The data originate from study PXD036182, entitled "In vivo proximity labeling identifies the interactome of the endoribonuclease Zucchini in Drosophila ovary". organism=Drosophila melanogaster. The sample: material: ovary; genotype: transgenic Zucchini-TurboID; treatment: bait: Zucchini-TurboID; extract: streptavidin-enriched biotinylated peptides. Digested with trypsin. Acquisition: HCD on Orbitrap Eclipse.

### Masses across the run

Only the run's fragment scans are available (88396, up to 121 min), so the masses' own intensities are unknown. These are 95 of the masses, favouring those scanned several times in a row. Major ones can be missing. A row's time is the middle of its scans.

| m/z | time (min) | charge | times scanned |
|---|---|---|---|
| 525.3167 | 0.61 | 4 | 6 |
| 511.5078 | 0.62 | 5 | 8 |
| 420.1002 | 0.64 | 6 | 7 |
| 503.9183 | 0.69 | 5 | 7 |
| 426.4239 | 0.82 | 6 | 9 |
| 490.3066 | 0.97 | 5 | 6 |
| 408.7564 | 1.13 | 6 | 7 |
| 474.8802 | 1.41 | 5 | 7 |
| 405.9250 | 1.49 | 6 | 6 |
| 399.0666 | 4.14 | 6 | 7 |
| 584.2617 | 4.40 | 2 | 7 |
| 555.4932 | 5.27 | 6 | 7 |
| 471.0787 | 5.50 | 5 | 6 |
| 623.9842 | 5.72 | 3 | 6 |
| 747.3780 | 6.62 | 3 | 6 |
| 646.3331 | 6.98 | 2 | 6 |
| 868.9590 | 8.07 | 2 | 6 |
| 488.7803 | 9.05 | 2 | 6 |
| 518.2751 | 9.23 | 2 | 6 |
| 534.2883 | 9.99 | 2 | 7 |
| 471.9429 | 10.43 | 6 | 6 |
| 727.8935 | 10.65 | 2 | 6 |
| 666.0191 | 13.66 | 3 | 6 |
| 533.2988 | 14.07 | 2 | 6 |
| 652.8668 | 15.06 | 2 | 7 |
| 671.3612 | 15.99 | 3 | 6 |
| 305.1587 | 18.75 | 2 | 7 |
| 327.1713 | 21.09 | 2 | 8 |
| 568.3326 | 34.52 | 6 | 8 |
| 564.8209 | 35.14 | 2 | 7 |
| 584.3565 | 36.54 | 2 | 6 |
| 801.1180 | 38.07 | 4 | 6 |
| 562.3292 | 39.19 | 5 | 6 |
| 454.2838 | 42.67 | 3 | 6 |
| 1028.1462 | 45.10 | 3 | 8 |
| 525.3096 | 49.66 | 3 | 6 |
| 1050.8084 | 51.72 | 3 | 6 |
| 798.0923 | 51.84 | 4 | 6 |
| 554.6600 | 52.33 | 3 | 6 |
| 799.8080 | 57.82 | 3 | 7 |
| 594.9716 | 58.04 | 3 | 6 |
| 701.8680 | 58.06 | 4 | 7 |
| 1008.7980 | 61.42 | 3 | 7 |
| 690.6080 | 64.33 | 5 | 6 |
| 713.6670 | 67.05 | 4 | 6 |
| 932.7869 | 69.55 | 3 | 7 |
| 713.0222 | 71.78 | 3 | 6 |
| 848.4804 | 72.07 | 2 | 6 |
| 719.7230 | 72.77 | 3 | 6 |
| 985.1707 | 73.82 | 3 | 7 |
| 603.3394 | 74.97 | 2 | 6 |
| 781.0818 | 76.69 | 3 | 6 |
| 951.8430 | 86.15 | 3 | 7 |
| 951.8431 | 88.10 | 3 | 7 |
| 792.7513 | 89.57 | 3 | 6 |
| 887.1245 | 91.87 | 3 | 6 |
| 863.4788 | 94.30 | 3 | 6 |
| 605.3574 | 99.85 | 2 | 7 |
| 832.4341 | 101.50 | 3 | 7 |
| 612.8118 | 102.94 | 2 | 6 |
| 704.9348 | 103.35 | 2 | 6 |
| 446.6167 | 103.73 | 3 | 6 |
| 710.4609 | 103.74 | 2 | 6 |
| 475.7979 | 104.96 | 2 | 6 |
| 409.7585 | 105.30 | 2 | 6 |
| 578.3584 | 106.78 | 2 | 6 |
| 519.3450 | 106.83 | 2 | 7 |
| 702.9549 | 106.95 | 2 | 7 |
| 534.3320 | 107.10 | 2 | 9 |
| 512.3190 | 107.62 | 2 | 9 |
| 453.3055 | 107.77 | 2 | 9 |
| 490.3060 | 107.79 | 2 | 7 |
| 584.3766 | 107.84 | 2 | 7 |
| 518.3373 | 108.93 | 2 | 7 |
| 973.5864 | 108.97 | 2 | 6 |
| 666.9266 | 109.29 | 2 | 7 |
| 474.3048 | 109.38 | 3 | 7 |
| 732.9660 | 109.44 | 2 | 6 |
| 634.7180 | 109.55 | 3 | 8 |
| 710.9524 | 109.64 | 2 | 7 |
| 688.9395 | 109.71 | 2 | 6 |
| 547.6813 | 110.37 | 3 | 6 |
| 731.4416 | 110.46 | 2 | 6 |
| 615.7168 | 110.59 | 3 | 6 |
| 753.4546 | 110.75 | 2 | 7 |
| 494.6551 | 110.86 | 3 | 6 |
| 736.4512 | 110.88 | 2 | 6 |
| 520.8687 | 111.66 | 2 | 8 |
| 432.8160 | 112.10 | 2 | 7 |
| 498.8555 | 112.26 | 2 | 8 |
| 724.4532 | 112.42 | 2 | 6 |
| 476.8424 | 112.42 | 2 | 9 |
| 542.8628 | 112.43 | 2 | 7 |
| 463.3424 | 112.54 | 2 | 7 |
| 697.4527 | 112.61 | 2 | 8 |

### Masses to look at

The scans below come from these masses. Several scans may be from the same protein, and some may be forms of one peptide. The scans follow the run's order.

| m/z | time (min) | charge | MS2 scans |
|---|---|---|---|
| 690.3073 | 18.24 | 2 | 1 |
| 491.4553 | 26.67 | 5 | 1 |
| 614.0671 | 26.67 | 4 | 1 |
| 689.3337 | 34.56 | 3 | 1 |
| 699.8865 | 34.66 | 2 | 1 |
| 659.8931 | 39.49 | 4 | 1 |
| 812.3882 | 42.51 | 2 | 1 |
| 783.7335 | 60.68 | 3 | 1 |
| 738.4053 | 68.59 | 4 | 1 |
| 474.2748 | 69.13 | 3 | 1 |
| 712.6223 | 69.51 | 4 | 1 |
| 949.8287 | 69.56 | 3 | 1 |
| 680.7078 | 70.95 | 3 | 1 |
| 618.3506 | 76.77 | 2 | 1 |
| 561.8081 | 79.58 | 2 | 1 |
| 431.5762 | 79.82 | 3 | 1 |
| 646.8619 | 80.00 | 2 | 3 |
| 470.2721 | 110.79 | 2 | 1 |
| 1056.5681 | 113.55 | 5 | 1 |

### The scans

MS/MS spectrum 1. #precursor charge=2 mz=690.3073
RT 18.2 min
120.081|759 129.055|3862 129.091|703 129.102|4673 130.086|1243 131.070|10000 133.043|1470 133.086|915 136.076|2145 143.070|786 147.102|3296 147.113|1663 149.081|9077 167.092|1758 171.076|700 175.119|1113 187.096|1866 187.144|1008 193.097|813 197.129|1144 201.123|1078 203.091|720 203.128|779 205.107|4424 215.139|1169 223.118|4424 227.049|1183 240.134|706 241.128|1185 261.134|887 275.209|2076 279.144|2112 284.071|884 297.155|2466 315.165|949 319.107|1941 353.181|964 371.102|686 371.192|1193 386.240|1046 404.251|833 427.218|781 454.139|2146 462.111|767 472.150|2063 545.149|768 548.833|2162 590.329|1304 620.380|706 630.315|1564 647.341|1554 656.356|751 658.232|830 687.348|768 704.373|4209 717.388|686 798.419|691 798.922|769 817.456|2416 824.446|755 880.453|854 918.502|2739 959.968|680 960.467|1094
Peak assignments: {"y(1)": 147.113, "y(2)": 275.209, "y(3)": 404.251, "y(4)": 590.329, "y(5)": 704.373, "y(6)": 817.456, "y(7)": 918.502, "b(4)": 462.111, "y(1)-H2O": 129.102, "y(1)-NH3": 130.086, "y(3)-H2O": 386.240, "y(5)-NH3": 687.348, "b(2)-H2O": 227.049, "b(3)-H2O": 284.071, "b(5)-H2O": 545.149, "b(6)-H2O": 658.232, "internal TGC[+57.0215]": 319.107, "immonium C(cam)": 133.043}
Rank 1: C[+39.9949]TGC[+57.0215]TINWEKK, probability 0.75
From: Nucleosome assembly protein NAP-1 (Nap1, Q24150), if the peptide is right

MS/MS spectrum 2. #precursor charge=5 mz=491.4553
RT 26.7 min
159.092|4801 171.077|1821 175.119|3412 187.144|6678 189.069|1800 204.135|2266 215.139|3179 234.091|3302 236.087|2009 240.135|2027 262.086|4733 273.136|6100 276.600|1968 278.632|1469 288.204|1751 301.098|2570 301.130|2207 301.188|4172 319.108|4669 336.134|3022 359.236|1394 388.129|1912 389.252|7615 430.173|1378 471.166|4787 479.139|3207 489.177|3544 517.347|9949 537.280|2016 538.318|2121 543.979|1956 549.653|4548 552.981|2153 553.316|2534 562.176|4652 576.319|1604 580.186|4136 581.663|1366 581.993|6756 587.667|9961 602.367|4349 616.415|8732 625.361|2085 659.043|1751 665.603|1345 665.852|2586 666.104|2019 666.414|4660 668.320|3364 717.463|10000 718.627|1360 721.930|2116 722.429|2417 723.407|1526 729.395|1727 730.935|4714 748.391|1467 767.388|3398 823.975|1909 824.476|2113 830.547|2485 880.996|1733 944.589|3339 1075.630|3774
Peak assignments: {"y(1)": 175.119, "y(2)": 288.204, "y(3)": 389.252, "y(4)": 517.347, "y(5)": 616.415, "y(6)": 717.463, "y(6)++": 359.236, "y(7)": 830.547, "y(8)": 944.589, "y(9)": 1075.630, "y(9)++": 538.318, "y(10)++": 602.367, "y(11)++": 666.414, "y(12)++": 730.935, "y(13)++": 823.975, "y(13)+++": 549.653, "y(14)++": 880.996, "y(14)+++": 587.667, "y(15)+++": 625.361, "y(16)+++": 659.043, "b(2)": 262.086, "b(3)": 319.108, "b(4)": 479.139, "b(5)": 580.186, "y(12)-H2O++": 721.930, "y(12)-NH3++": 722.429, "b(3)-H2O": 301.098, "b(5)-H2O": 562.176, "a(2)": 234.091, "internal TI-CO": 187.144, "internal TI": 215.139, "internal NW-CO": 273.136, "internal NW": 301.130, "internal NWE": 430.173, "immonium W": 159.092, "y(13)++ iso1": 824.476}
Rank 1: C[+57.0215]TGC[+57.0215]TINWEKKMNLTVKTIR, probability 0.99
From: Nucleosome assembly protein NAP-1 (Nap1, Q24150)

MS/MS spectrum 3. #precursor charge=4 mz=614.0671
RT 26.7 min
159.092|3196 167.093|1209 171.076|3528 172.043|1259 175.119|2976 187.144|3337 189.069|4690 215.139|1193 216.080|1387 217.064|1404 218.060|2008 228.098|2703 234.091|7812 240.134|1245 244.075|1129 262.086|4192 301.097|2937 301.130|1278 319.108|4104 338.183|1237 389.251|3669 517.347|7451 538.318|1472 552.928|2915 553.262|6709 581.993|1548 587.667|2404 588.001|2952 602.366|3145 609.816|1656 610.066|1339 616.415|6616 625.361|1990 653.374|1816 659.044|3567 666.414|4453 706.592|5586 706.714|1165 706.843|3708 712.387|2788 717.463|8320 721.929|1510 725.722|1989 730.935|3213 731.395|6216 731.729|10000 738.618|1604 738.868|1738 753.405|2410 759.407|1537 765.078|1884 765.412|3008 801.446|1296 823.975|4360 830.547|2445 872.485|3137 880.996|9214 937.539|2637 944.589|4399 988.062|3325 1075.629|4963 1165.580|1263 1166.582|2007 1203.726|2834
Same neutral mass as scan 2, in a different charge state and at about the same time. The peaks in common include scan 2's y(10)++, y(11)++, y(12)++, y(13)++, y(14)++, y(14)+++, y(15)+++ and y(16)+++.
Peak assignments: {"y(1)": 175.119, "y(3)": 389.251, "y(4)": 517.347, "y(5)": 616.415, "y(6)": 717.463, "y(7)": 830.547, "y(8)": 944.589, "y(9)": 1075.629, "y(9)++": 538.318, "y(10)": 1203.726, "y(10)++": 602.366, "y(11)++": 666.414, "y(12)++": 730.935, "y(13)++": 823.975, "y(14)++": 880.996, "y(14)+++": 587.667, "y(15)++": 937.539, "y(15)+++": 625.361, "y(16)++": 988.062, "y(16)+++": 659.044, "y(17)+++": 712.387, "y(18)+++": 731.395, "y(19)+++": 765.078, "b(2)": 262.086, "b(3)": 319.108, "y(12)-H2O++": 721.929, "y(14)-NH3++": 872.485, "b(2)-H2O": 244.075, "b(3)-H2O": 301.097, "a(2)": 234.091, "parent-NH3++++": 609.816, "internal TI-CO": 187.144, "internal TI": 215.139, "internal GC[+57.0215]": 218.060, "internal NW": 301.130, "immonium W": 159.092, "y(14)+++ iso1": 588.001, "parent-NH3++++ iso1": 610.066, "y(18)+++ iso1": 731.729, "y(19)+++ iso1": 765.412}
Rank 1: C[+57.0215]TGC[+57.0215]TINWEKKMNLTVKTIR, probability 0.99
From: Nucleosome assembly protein NAP-1 (Nap1, Q24150)

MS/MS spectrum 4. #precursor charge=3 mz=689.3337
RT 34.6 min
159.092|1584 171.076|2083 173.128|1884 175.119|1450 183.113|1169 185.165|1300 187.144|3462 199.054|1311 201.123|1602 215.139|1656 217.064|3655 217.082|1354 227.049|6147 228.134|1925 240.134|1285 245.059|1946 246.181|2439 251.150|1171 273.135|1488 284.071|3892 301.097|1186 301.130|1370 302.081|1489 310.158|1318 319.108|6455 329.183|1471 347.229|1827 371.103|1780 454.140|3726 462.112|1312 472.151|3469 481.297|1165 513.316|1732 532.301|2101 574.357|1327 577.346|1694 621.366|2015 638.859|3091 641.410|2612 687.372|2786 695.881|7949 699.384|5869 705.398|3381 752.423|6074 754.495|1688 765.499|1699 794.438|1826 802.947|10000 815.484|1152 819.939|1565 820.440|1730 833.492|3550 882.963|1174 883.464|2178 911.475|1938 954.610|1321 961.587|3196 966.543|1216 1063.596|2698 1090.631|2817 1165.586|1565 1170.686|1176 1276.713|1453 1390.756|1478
Peak assignments: {"y(2)": 246.181, "y(3)": 347.229, "y(5)": 574.357, "y(6)": 705.398, "y(7)": 833.492, "y(8)": 961.587, "y(8)++": 481.297, "y(9)": 1090.631, "y(10)": 1276.713, "y(10)++": 638.859, "y(11)": 1390.756, "y(11)++": 695.881, "y(12)++": 752.423, "y(13)++": 802.947, "y(14)++": 882.963, "y(15)++": 911.475, "b(2)": 245.059, "b(3)": 302.081, "b(4)": 462.112, "y(7)-H2O": 815.484, "y(13)-NH3++": 794.438, "b(2)-H2O": 227.049, "b(3)-H2O": 284.071, "a(2)": 217.064, "internal TV-CO": 173.128, "internal TV-H2O": 183.113, "internal TI-CO": 187.144, "internal TV": 201.123, "internal TI": 215.139, "internal IN": 228.134, "internal NW-CO": 273.135, "internal TGC[+57.0215]-H2O": 301.097, "internal NW": 301.130, "internal TGC[+57.0215]": 319.108, "internal TIN": 329.183, "immonium W": 159.092, "y(14)++ iso1": 883.464}
Rank 1: C[+39.9949]TGC[+57.0215]TINWEKKMNLTVK, probability 0.75
From: Nucleosome assembly protein NAP-1 (Nap1, Q24150), if the peptide is right

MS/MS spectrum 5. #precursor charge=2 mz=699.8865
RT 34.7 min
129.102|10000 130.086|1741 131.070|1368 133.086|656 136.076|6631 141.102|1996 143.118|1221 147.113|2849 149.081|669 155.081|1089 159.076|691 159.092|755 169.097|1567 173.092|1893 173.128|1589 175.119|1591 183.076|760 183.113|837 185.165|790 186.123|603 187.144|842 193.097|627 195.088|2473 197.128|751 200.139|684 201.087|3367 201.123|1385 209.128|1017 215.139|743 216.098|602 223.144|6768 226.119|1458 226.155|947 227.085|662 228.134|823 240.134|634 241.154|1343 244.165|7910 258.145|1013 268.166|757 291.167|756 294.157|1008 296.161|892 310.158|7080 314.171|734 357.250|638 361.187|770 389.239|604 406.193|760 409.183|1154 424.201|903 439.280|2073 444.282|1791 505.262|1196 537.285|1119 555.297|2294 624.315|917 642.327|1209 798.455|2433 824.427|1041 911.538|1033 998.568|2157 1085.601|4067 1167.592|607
Peak assignments: {"y(1)": 147.113, "y(2)": 244.165, "y(3)": 357.250, "y(4)": 444.282, "y(5)": 798.455, "y(6)": 911.538, "y(7)": 998.568, "y(8)": 1085.601, "b(2)": 201.087, "b(3)": 314.171, "y(1)-H2O": 129.102, "y(1)-NH3": 130.086, "y(2)-H2O": 226.155, "b(2)-H2O": 183.076, "b(3)-H2O": 296.161, "a(2)": 173.092, "internal SLK[+226.0776]-H2O": 537.285, "internal SLK[+226.0776]": 555.297, "internal SSLK[+226.0776]": 642.327}
Rank 1: EALSSLK[+226.0776]SIPK, probability 0.90
From: Nucleosome assembly protein NAP-1 (Nap1, Q24150)

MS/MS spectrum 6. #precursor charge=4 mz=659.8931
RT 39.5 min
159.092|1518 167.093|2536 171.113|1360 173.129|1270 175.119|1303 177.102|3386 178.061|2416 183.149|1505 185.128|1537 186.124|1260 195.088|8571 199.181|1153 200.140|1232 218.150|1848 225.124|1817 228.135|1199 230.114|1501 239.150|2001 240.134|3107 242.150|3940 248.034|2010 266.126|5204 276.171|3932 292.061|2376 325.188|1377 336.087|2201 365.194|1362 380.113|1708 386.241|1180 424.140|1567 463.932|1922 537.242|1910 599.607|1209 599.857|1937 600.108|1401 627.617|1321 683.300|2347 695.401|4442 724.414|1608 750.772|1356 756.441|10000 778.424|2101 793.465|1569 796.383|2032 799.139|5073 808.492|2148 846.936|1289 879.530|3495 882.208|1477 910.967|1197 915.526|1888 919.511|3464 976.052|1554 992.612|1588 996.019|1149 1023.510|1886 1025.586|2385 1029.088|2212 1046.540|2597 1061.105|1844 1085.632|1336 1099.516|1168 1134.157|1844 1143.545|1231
Peak assignments: {"y(2)": 218.150, "y(13)+++": 463.932, "y(17)++": 915.526, "y(19)++": 1029.088, "y(20)++": 1085.632, "y(21)++": 1134.157, "y(21)+++": 756.441, "y(22)+++": 799.139, "y(22)++++": 599.607, "b(2)": 242.150, "y(2)-H2O": 200.140, "b(2)-NH3": 225.124, "internal PLN": 325.188, "y(22)++++ iso1": 599.857, "y(22)++++ iso2": 600.108}
Rank 1: IQKPLNILLVDSRVSRSTADIVAK, probability 0.90
From: Mevalonate kinase (Mvk, Q7K2V9)

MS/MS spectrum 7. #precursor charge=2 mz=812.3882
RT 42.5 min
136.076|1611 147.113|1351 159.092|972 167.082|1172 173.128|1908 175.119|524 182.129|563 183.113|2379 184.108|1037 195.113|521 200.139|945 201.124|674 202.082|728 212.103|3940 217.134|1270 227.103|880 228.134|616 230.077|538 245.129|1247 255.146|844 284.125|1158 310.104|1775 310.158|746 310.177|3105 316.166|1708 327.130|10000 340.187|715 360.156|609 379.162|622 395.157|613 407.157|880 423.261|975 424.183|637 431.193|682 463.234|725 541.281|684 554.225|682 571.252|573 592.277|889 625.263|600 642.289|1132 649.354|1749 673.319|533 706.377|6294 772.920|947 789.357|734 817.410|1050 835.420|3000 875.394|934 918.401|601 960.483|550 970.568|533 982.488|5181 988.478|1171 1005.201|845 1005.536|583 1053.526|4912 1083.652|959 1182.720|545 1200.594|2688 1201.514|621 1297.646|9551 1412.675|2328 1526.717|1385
Peak assignments: {"y(1)": 147.113, "y(2)": 310.177, "y(3)": 423.261, "y(5)": 649.354, "y(6)": 706.377, "y(7)": 835.420, "y(8)": 982.488, "y(9)": 1053.526, "y(10)": 1200.594, "y(11)": 1297.646, "y(12)": 1412.675, "y(13)": 1526.717, "b(2)": 212.103, "b(3)": 327.130, "b(4)": 424.183, "b(5)": 571.252, "b(6)": 642.289, "b(7)": 789.357, "b(8)": 918.401, "b(11)": 1201.514, "y(7)-H2O": 817.410, "b(3)-NH3": 310.104, "b(4)-NH3": 407.157, "b(5)-NH3": 554.225, "b(6)-NH3": 625.263, "a(2)": 184.108, "internal ND-CO": 202.082, "internal PF-CO": 217.134, "internal PE": 227.103, "internal ND": 230.077, "internal PF": 245.129, "internal EGP": 284.125, "internal PFA": 316.166, "internal PEI": 340.187, "internal DPF": 360.156, "internal DPFA": 431.193, "internal PFAF": 463.234, "internal PFAFE": 592.277, "immonium Y": 136.076}
Rank 1: PNDPFAFEGPEIYK, probability 0.99
From: Nucleosome assembly protein NAP-1 (Nap1, Q24150)

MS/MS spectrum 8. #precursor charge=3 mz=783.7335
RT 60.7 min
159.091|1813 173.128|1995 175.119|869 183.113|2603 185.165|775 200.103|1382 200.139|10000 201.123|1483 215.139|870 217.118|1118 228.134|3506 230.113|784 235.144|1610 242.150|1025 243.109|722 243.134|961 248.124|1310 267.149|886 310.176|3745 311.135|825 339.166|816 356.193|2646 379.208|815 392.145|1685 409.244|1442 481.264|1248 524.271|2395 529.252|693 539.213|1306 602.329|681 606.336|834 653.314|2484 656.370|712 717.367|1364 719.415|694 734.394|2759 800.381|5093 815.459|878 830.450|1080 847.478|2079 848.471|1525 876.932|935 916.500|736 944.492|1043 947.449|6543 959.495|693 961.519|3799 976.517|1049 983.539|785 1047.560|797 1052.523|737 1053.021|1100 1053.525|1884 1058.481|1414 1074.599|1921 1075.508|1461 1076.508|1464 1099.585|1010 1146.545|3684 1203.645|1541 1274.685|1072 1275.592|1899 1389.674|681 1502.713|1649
Peak assignments: {"y(2)": 310.176, "y(3)": 409.244, "y(4)": 524.271, "y(5)": 653.314, "y(6)": 800.381, "y(7)": 947.449, "y(8)": 1075.508, "y(9)": 1146.545, "y(10)": 1275.592, "y(12)": 1502.713, "y(14)++": 876.932, "b(2)": 228.134, "b(3)": 356.193, "b(6)": 734.394, "b(7)": 847.478, "b(8)": 961.519, "b(8)++": 481.264, "b(9)": 1074.599, "b(10)": 1203.645, "b(10)++": 602.329, "b(11)": 1274.685, "y(8)-NH3": 1058.481, "y(8)-H2O++": 529.252, "y(17)-H2O++": 1052.523, "y(17)-NH3++": 1053.021, "b(3)-NH3": 339.166, "b(6)-NH3": 717.367, "b(7)-NH3": 830.450, "b(8)-NH3": 944.492, "a(2)": 200.139, "internal AQ": 200.103, "internal IE-CO": 215.139, "internal LQ": 242.150, "internal IE": 243.134, "internal LQH": 379.208, "internal FED": 392.145, "internal FFED": 539.213, "y(17)-NH3++ iso1": 1053.525, "y(8) iso1": 1076.508}
Rank 1: NLQLQHLNIEAQFFEDVYK, probability 0.99
From: Nucleosome assembly protein NAP-1 (Nap1, Q24150)

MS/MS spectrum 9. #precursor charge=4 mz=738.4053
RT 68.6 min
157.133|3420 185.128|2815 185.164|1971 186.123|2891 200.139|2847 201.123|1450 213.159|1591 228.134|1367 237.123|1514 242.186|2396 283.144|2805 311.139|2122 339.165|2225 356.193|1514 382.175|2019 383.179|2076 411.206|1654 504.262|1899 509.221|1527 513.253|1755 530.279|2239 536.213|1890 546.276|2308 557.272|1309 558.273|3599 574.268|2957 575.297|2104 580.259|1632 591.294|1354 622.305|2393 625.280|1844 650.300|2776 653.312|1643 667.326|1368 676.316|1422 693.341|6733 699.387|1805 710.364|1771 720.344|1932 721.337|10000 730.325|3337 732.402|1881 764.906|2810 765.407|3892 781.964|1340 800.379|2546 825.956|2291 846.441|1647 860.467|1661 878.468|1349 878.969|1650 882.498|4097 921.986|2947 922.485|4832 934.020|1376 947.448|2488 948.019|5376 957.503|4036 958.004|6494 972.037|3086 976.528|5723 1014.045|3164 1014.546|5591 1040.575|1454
Peak assignments: {"y(5)": 653.312, "y(6)": 800.379, "y(7)": 947.448, "b(2)": 213.159, "a(2)": 185.164}
Rank 1: IVFLKNLQLQHLNIEAQFFEDVYK at M+1, probability 0.40
From: Nucleosome assembly protein NAP-1 (Nap1, Q24150), if the peptide is right

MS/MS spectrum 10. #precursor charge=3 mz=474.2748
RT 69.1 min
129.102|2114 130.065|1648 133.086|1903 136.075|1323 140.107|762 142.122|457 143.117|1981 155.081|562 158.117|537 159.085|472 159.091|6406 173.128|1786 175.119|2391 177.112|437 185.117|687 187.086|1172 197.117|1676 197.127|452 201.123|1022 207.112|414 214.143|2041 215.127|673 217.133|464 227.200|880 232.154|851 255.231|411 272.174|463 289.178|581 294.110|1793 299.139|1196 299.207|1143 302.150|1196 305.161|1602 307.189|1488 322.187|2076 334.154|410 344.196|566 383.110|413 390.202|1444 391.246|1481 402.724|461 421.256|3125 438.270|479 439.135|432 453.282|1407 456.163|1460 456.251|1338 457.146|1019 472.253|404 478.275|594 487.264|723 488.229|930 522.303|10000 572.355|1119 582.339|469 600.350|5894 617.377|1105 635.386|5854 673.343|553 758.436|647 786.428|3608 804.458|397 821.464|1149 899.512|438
Peak assignments: {"y(1)": 175.119, "y(2)": 322.187, "y(3)": 421.256, "y(4)": 522.303, "y(5)": 635.386, "y(6)": 821.464, "b(3)": 299.207, "b(5)": 453.282, "b(6)": 600.350, "b(7)": 786.428, "b(8)": 899.512, "y(2)-NH3": 305.161, "y(5)-H2O": 617.377, "y(6)-NH3++": 402.724, "b(6)-H2O": 582.339, "a(6)": 572.355, "a(7)": 758.436, "internal PG": 155.081, "internal TV-CO": 173.128, "internal TV": 201.123, "internal PGF": 302.150, "internal FW": 334.154, "internal PGFW": 488.229, "immonium W": 159.091}
Rank 1: KGIPGFWLTVFR, probability 0.99
From: Nucleosome assembly protein NAP-1 (Nap1, Q24150)

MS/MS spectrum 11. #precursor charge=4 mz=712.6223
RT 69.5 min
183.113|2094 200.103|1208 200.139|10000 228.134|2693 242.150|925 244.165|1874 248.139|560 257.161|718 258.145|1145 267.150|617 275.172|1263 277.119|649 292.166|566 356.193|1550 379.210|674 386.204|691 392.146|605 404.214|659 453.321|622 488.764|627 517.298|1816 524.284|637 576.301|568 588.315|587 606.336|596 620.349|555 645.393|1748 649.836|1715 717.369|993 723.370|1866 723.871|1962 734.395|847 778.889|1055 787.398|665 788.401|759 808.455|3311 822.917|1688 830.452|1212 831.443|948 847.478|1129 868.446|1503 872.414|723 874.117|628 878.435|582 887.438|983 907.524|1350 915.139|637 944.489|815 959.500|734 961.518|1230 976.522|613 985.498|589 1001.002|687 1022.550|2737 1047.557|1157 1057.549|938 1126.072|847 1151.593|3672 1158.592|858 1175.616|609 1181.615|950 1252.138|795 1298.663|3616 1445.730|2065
Relative to scan 8, this peptide measures about 498.28 Da heavier. Shared peaks include scan 8's b(2), b(3), b(6), b(7) and b(8). Moved by the same mass: scan 8's y(2) to 808.455 (y(6) here), y(3) to 907.524 (y(7) here), y(4) to 1022.550 (y(8) here), y(5) to 1151.593 (y(9) here), y(6) to 1298.663 (y(10) here).
Peak assignments: {"y(2)": 275.172, "y(3)": 404.214, "y(4)": 517.298, "y(5)": 645.393, "y(6)": 808.455, "y(7)": 907.524, "y(8)": 1022.550, "y(9)": 1151.593, "y(9)++": 576.301, "y(10)": 1298.663, "y(10)++": 649.836, "y(11)": 1445.730, "y(11)++": 723.370, "y(12)++": 787.398, "y(13)++": 822.917, "y(14)++": 887.438, "y(16)++": 1001.002, "y(17)++": 1057.549, "y(18)++": 1126.072, "y(21)+++": 874.117, "b(2)": 228.134, "b(3)": 356.193, "b(6)": 734.395, "b(7)": 847.478, "b(8)": 961.518, "y(2)-H2O": 257.161, "y(2)-NH3": 258.145, "y(3)-H2O": 386.204, "y(12)-NH3++": 778.889, "y(14)-H2O++": 878.435, "b(6)-NH3": 717.369, "b(7)-NH3": 830.452, "b(8)-NH3": 944.489, "a(2)": 200.139, "internal AQ": 200.103, "internal LQ": 242.150, "internal FE": 277.119, "internal YK": 292.166, "internal LQH": 379.210, "internal FED": 392.146, "y(11)++ iso1": 723.871}
Rank 1: NLQLQHLNIEAQFFEDVYKLEQK, probability 0.99
From: Nucleosome assembly protein NAP-1 (Nap1, Q24150)

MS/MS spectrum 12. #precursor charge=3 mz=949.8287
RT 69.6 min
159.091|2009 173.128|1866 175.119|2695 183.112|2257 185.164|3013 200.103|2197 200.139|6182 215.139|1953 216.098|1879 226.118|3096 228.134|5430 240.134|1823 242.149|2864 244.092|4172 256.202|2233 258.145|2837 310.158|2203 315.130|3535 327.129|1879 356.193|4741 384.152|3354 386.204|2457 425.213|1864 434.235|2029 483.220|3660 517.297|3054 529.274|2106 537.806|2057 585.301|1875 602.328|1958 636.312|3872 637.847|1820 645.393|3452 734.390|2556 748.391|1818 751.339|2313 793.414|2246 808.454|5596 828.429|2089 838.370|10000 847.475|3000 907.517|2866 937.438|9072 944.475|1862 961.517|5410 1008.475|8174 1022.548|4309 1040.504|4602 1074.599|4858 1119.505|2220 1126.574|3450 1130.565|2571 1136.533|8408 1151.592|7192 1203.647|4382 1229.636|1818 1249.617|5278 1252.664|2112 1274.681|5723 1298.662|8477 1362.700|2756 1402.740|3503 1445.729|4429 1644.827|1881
The same neutral mass as scan 11, in a different charge state and at about the same time. The peaks in common include that scan's y(4), y(5), y(6), y(7), y(8), y(9), y(10) and y(11).
Peak assignments: {"y(4)": 517.297, "y(5)": 645.393, "y(6)": 808.454, "y(7)": 907.517, "y(8)": 1022.548, "y(9)": 1151.592, "y(10)": 1298.662, "y(11)": 1445.729, "y(13)": 1644.827, "b(2)": 228.134, "b(3)": 356.193, "b(6)": 734.390, "b(7)": 847.475, "b(8)": 961.517, "b(9)": 1074.599, "b(9)++": 537.806, "b(10)": 1203.647, "b(10)++": 602.328, "b(11)": 1274.681, "b(11)++": 637.847, "b(12)": 1402.740, "y(2)-NH3": 258.145, "y(3)-H2O": 386.204, "a(2)": 200.139, "internal AQ": 200.103, "internal LQ": 242.149}
Rank 1: NLQLQHLNIEAQFFEDVYKLEQK, probability 0.99
From: Nucleosome assembly protein NAP-1 (Nap1, Q24150)

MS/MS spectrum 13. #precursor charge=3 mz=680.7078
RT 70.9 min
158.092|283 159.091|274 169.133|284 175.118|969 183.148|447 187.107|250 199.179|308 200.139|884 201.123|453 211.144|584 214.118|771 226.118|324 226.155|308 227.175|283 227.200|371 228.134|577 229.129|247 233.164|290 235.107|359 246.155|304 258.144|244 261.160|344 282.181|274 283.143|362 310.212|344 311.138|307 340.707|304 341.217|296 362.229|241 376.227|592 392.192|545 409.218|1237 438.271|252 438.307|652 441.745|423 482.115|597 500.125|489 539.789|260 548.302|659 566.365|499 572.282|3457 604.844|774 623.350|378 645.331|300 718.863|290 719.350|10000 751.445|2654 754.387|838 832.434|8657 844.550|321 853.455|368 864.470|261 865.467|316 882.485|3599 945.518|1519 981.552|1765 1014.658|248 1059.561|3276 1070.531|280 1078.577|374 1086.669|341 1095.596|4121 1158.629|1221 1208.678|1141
Peak assignments: {"y(1)": 175.118, "y(2)": 246.155, "y(3)": 409.218, "y(4)": 572.282, "y(5)": 719.350, "y(6)": 832.434, "y(7)": 945.518, "y(8)": 1059.561, "y(9)": 1158.629, "b(2)": 226.155, "b(4)": 438.307, "b(5)": 566.365, "b(6)++": 340.707, "b(7)": 751.445, "b(7)++": 376.227, "b(8)": 882.485, "b(8)++": 441.745, "b(9)": 981.552, "b(10)": 1095.596, "b(10)++": 548.302, "b(11)": 1208.678, "b(11)++": 604.844, "y(1)-NH3": 158.092, "y(2)-NH3": 229.129, "y(3)-NH3": 392.192, "b(4)-NH3++": 211.144, "b(8)-H2O": 864.470, "b(10)-NH3": 1078.577, "b(10)-NH3++": 539.789, "internal IL-CO": 199.179, "internal VQ-CO": 200.139, "internal VN": 214.118, "internal IL": 227.175, "internal VQ": 228.134, "internal LF-CO": 233.164, "internal YA": 235.107, "internal LF": 261.160, "internal FY-CO": 283.143, "internal PLV": 310.212, "internal FY": 311.138, "internal LVQ": 341.217, "internal PLVQ": 438.271, "internal PLVQNA": 623.350}
Rank 1: KPLVQNAMVNILFYYAR, probability 0.99
From: GH10459p (TBC1D5, Q9VFX6)

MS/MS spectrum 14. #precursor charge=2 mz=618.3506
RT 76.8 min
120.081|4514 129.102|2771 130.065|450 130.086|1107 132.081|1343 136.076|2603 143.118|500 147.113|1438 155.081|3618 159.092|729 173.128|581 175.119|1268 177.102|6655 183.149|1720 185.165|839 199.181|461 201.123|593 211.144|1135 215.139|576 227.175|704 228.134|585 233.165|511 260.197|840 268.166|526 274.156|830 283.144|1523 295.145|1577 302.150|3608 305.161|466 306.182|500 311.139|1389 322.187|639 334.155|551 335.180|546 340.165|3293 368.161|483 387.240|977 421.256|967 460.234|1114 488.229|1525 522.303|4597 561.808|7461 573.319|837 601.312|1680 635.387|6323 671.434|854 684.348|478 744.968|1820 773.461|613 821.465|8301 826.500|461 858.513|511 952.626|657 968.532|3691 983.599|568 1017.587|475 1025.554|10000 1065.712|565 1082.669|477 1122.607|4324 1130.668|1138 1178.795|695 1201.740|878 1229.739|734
Compared with scan 10, the neutral mass is about 185.12 Da lighter. Recurring here: that scan's y(1), y(2), y(3), y(4), y(5) and y(6). Moved by the same mass: scan 10's b(5) to 268.166 (b(3) here), b(7) to 601.312 (b(5) here).
Peak assignments: {"y(1)": 175.119, "y(2)": 322.187, "y(3)": 421.256, "y(4)": 522.303, "y(5)": 635.387, "y(6)": 821.465, "y(7)": 968.532, "y(8)": 1025.554, "y(9)": 1122.607, "y(9)++": 561.808, "b(2)": 211.144, "b(3)": 268.166, "b(5)": 601.312, "y(2)-NH3": 305.161, "a(2)": 183.149, "a(5)": 573.319, "internal PG": 155.081, "internal TV-CO": 173.128, "internal TV": 201.123, "internal LT": 215.139, "internal PGF": 302.150, "internal FW": 334.155, "internal PGFW": 488.229, "immonium F": 120.081, "immonium W": 159.092}
Rank 1: IPGFWLTVFR, probability 0.99
From: Nucleosome assembly protein NAP-1 (Nap1, Q24150)

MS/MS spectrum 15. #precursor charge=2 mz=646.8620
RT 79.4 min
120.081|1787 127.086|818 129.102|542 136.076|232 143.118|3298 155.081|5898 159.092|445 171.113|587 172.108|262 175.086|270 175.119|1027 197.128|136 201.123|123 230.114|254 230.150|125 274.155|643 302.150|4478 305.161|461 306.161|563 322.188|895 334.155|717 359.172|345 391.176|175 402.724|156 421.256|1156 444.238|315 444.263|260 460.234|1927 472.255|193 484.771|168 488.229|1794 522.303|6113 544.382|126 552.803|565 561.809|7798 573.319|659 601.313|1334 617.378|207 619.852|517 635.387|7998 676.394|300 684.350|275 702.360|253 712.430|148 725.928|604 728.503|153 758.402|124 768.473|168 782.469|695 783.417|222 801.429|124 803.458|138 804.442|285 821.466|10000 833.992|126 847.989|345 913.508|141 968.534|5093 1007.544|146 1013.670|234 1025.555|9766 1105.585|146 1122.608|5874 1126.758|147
Relative to scan 14, the neutral mass is about 57.02 Da heavier. The peaks in common include scan 14's y(3), y(4), y(5), y(6), y(7), y(8), y(9) and y(9)++.
Peak assignments: {"y(1)": 175.119, "y(2)": 322.188, "y(3)": 421.256, "y(4)": 522.303, "y(5)": 635.387, "y(6)": 821.466, "y(7)": 968.534, "y(7)++": 484.771, "y(8)": 1025.555, "y(9)": 1122.608, "y(9)++": 561.809, "b(2)": 171.113, "b(5)": 472.255, "y(2)-NH3": 305.161, "y(5)-H2O": 617.378, "y(6)-H2O": 803.458, "y(6)-NH3": 804.442, "y(6)-NH3++": 402.724, "y(8)-H2O": 1007.544, "y(9)-NH3": 1105.585, "y(9)-H2O++": 552.803, "a(2)": 143.118, "a(5)": 444.263, "internal PG-CO": 127.086, "internal PG": 155.081, "internal TV": 201.123, "internal PGF": 302.150, "internal FW-CO": 306.161, "internal FW": 334.155, "internal GFW": 391.176, "internal PGFW": 488.229, "internal PGFWL": 601.313, "internal PGFWLT": 702.360, "immonium F": 120.081, "immonium W": 159.092}
Rank 1: GIPGFWLTVFR, probability 0.99
From: Nucleosome assembly protein NAP-1 (Nap1, Q24150)
Likely interfering peptide: IGIAEQSLLTALAIGLVKK, charge 3, m/z 646.74; its peaks: y(5) 544.382, y(7) 728.503, y(10) 1013.670, y(11) 1126.758

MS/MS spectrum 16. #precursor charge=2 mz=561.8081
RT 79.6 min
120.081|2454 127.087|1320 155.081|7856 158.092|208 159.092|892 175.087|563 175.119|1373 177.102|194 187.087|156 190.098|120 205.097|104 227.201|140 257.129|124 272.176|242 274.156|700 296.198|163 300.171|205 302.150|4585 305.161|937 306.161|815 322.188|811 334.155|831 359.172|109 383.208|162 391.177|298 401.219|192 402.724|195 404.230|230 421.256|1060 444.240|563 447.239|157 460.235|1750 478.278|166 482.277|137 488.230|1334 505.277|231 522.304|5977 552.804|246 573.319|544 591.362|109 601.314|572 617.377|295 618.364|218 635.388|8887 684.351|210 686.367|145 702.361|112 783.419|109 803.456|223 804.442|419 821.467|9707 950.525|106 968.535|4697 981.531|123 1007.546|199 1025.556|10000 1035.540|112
Compared with scan 14, this peptide measures about 113.09 Da lighter. The peaks in common include scan 14's y(1), y(2), y(3), y(4), y(5), y(6), y(7) and y(8). Shifted by that mass: that scan's b(3) to 155.081 (b(2) here), b(5) to 488.230 (b(4) here).
Peak assignments: {"y(1)": 175.119, "y(2)": 322.188, "y(3)": 421.256, "y(4)": 522.304, "y(5)": 635.388, "y(6)": 821.467, "y(7)": 968.535, "y(8)": 1025.556, "b(2)": 155.081, "b(3)": 302.150, "b(4)": 488.230, "b(5)": 601.314, "b(6)": 702.361, "y(1)-NH3": 158.092, "y(2)-NH3": 305.161, "y(3)-NH3": 404.230, "y(4)-NH3": 505.277, "y(5)-H2O": 617.377, "y(5)-NH3": 618.364, "y(6)-H2O": 803.456, "y(6)-NH3": 804.442, "y(6)-NH3++": 402.724, "y(7)-H2O": 950.525, "y(8)-H2O": 1007.546, "b(6)-H2O": 684.351, "b(7)-H2O": 783.419, "a(2)": 127.087, "a(3)": 274.156, "a(4)": 460.235, "a(5)": 573.319, "parent-H2O++": 552.804, "internal GF-CO": 177.102, "internal GF": 205.097, "internal WL-CO": 272.176, "internal WL": 300.171, "internal FW-CO": 306.161, "internal FW": 334.155, "internal WLT-H2O": 383.208, "internal GFW": 391.177, "internal WLT": 401.219, "internal FWL": 447.239, "immonium F": 120.081, "immonium W": 159.092}
Rank 1: PGFWLTVFR, probability 0.99
From: Nucleosome assembly protein NAP-1 (Nap1, Q24150)

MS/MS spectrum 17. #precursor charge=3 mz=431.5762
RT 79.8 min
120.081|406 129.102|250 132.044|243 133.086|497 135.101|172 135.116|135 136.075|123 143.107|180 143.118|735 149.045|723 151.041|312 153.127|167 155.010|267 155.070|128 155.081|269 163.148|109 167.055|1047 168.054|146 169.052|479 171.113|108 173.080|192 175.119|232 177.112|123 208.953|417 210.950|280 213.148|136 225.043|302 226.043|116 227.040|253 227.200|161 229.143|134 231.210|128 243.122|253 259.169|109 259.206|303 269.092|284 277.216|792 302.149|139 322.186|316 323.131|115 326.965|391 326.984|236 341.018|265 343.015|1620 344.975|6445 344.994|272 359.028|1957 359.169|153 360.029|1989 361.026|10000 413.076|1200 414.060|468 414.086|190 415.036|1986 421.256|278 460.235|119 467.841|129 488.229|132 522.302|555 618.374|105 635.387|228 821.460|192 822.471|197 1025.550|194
Same neutral mass as scan 15, in a different charge state and at about the same time. Shared peaks include that scan's b(2), y(1), y(2), y(3), y(4), y(5), y(6) and y(8).
Peak assignments: {"y(1)": 175.119, "y(2)": 322.186, "y(3)": 421.256, "y(4)": 522.302, "y(5)": 635.387, "y(6)": 821.460, "y(8)": 1025.550, "b(2)": 171.113, "a(2)": 143.118, "immonium F": 120.081, "y(6) iso1": 822.471}
Rank 1: GIPGFWLTVFR, probability 0.90
From: Nucleosome assembly protein NAP-1 (Nap1, Q24150)

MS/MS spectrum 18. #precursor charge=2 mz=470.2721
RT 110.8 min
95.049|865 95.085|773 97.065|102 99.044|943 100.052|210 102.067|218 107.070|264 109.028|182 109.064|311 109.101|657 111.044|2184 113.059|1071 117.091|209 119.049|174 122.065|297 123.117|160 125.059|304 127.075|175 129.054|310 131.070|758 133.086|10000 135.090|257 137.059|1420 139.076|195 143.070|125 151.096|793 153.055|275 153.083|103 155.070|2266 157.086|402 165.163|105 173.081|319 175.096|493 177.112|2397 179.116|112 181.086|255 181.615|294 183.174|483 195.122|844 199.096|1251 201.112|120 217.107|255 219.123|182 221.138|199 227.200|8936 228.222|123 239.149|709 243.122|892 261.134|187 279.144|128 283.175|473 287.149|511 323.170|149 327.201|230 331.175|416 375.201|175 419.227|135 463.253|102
Peak assignments: no assignments
Rank 1: no peptide assigned

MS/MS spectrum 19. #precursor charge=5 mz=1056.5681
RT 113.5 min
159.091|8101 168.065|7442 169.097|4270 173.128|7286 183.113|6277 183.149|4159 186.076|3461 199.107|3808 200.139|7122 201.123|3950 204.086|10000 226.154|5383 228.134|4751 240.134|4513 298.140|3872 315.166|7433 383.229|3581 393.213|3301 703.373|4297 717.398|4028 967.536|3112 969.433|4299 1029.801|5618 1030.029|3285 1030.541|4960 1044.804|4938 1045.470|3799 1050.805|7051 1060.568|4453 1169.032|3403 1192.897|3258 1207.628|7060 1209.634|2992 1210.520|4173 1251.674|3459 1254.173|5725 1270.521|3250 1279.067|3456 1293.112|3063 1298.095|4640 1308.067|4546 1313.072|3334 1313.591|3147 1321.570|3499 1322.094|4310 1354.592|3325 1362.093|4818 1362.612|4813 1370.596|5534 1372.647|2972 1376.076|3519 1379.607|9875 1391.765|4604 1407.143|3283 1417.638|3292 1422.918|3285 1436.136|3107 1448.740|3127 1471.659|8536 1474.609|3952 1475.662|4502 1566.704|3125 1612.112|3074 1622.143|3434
Peak assignments: no assignments
Rank 1: unknown

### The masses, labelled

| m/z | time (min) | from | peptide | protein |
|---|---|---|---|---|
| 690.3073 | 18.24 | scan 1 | C[+39.9949]TGC[+57.0215]TINWEKK (uncertain) | Nap1, if the peptide is right |
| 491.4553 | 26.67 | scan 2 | C[+57.0215]TGC[+57.0215]TINWEKKMNLTVKTIR | Nap1 |
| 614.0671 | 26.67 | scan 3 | C[+57.0215]TGC[+57.0215]TINWEKKMNLTVKTIR | Nap1 |
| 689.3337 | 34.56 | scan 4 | C[+39.9949]TGC[+57.0215]TINWEKKMNLTVK (uncertain) | Nap1, if the peptide is right |
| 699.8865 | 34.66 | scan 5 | EALSSLK[+226.0776]SIPK | Nap1 |
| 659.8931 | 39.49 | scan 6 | IQKPLNILLVDSRVSRSTADIVAK | Mvk |
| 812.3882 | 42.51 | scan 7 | PNDPFAFEGPEIYK | Nap1 |
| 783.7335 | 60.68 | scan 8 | NLQLQHLNIEAQFFEDVYK | Nap1 |
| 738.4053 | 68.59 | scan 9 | IVFLKNLQLQHLNIEAQFFEDVYK at M+1 (only a guess) | Nap1, if the peptide is right |
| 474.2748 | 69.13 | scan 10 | KGIPGFWLTVFR | Nap1 |
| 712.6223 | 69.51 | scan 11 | NLQLQHLNIEAQFFEDVYKLEQK | Nap1 |
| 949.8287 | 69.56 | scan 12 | NLQLQHLNIEAQFFEDVYKLEQK | Nap1 |
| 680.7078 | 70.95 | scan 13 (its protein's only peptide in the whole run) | KPLVQNAMVNILFYYAR | TBC1D5 (rests on one peptide) |
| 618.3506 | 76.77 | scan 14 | IPGFWLTVFR | Nap1 |
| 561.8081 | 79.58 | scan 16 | PGFWLTVFR | Nap1 |
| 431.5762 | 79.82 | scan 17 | GIPGFWLTVFR | Nap1 |
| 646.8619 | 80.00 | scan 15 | GIPGFWLTVFR | Nap1 |
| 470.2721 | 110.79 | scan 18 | no label | - |
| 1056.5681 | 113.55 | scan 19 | no label | - |

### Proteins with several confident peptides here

- Scans 2, 3, 5, 7, 8, 10, 11, 12, 14, 15, 16 and 17: 9 peptides of Nucleosome assembly protein NAP-1 (Nap1, Q24150). These scans cover residues 62-84, 131-141, 144-155 and 217-250 of its 370 residues. Scans 1, 4 and 9 may belong here too.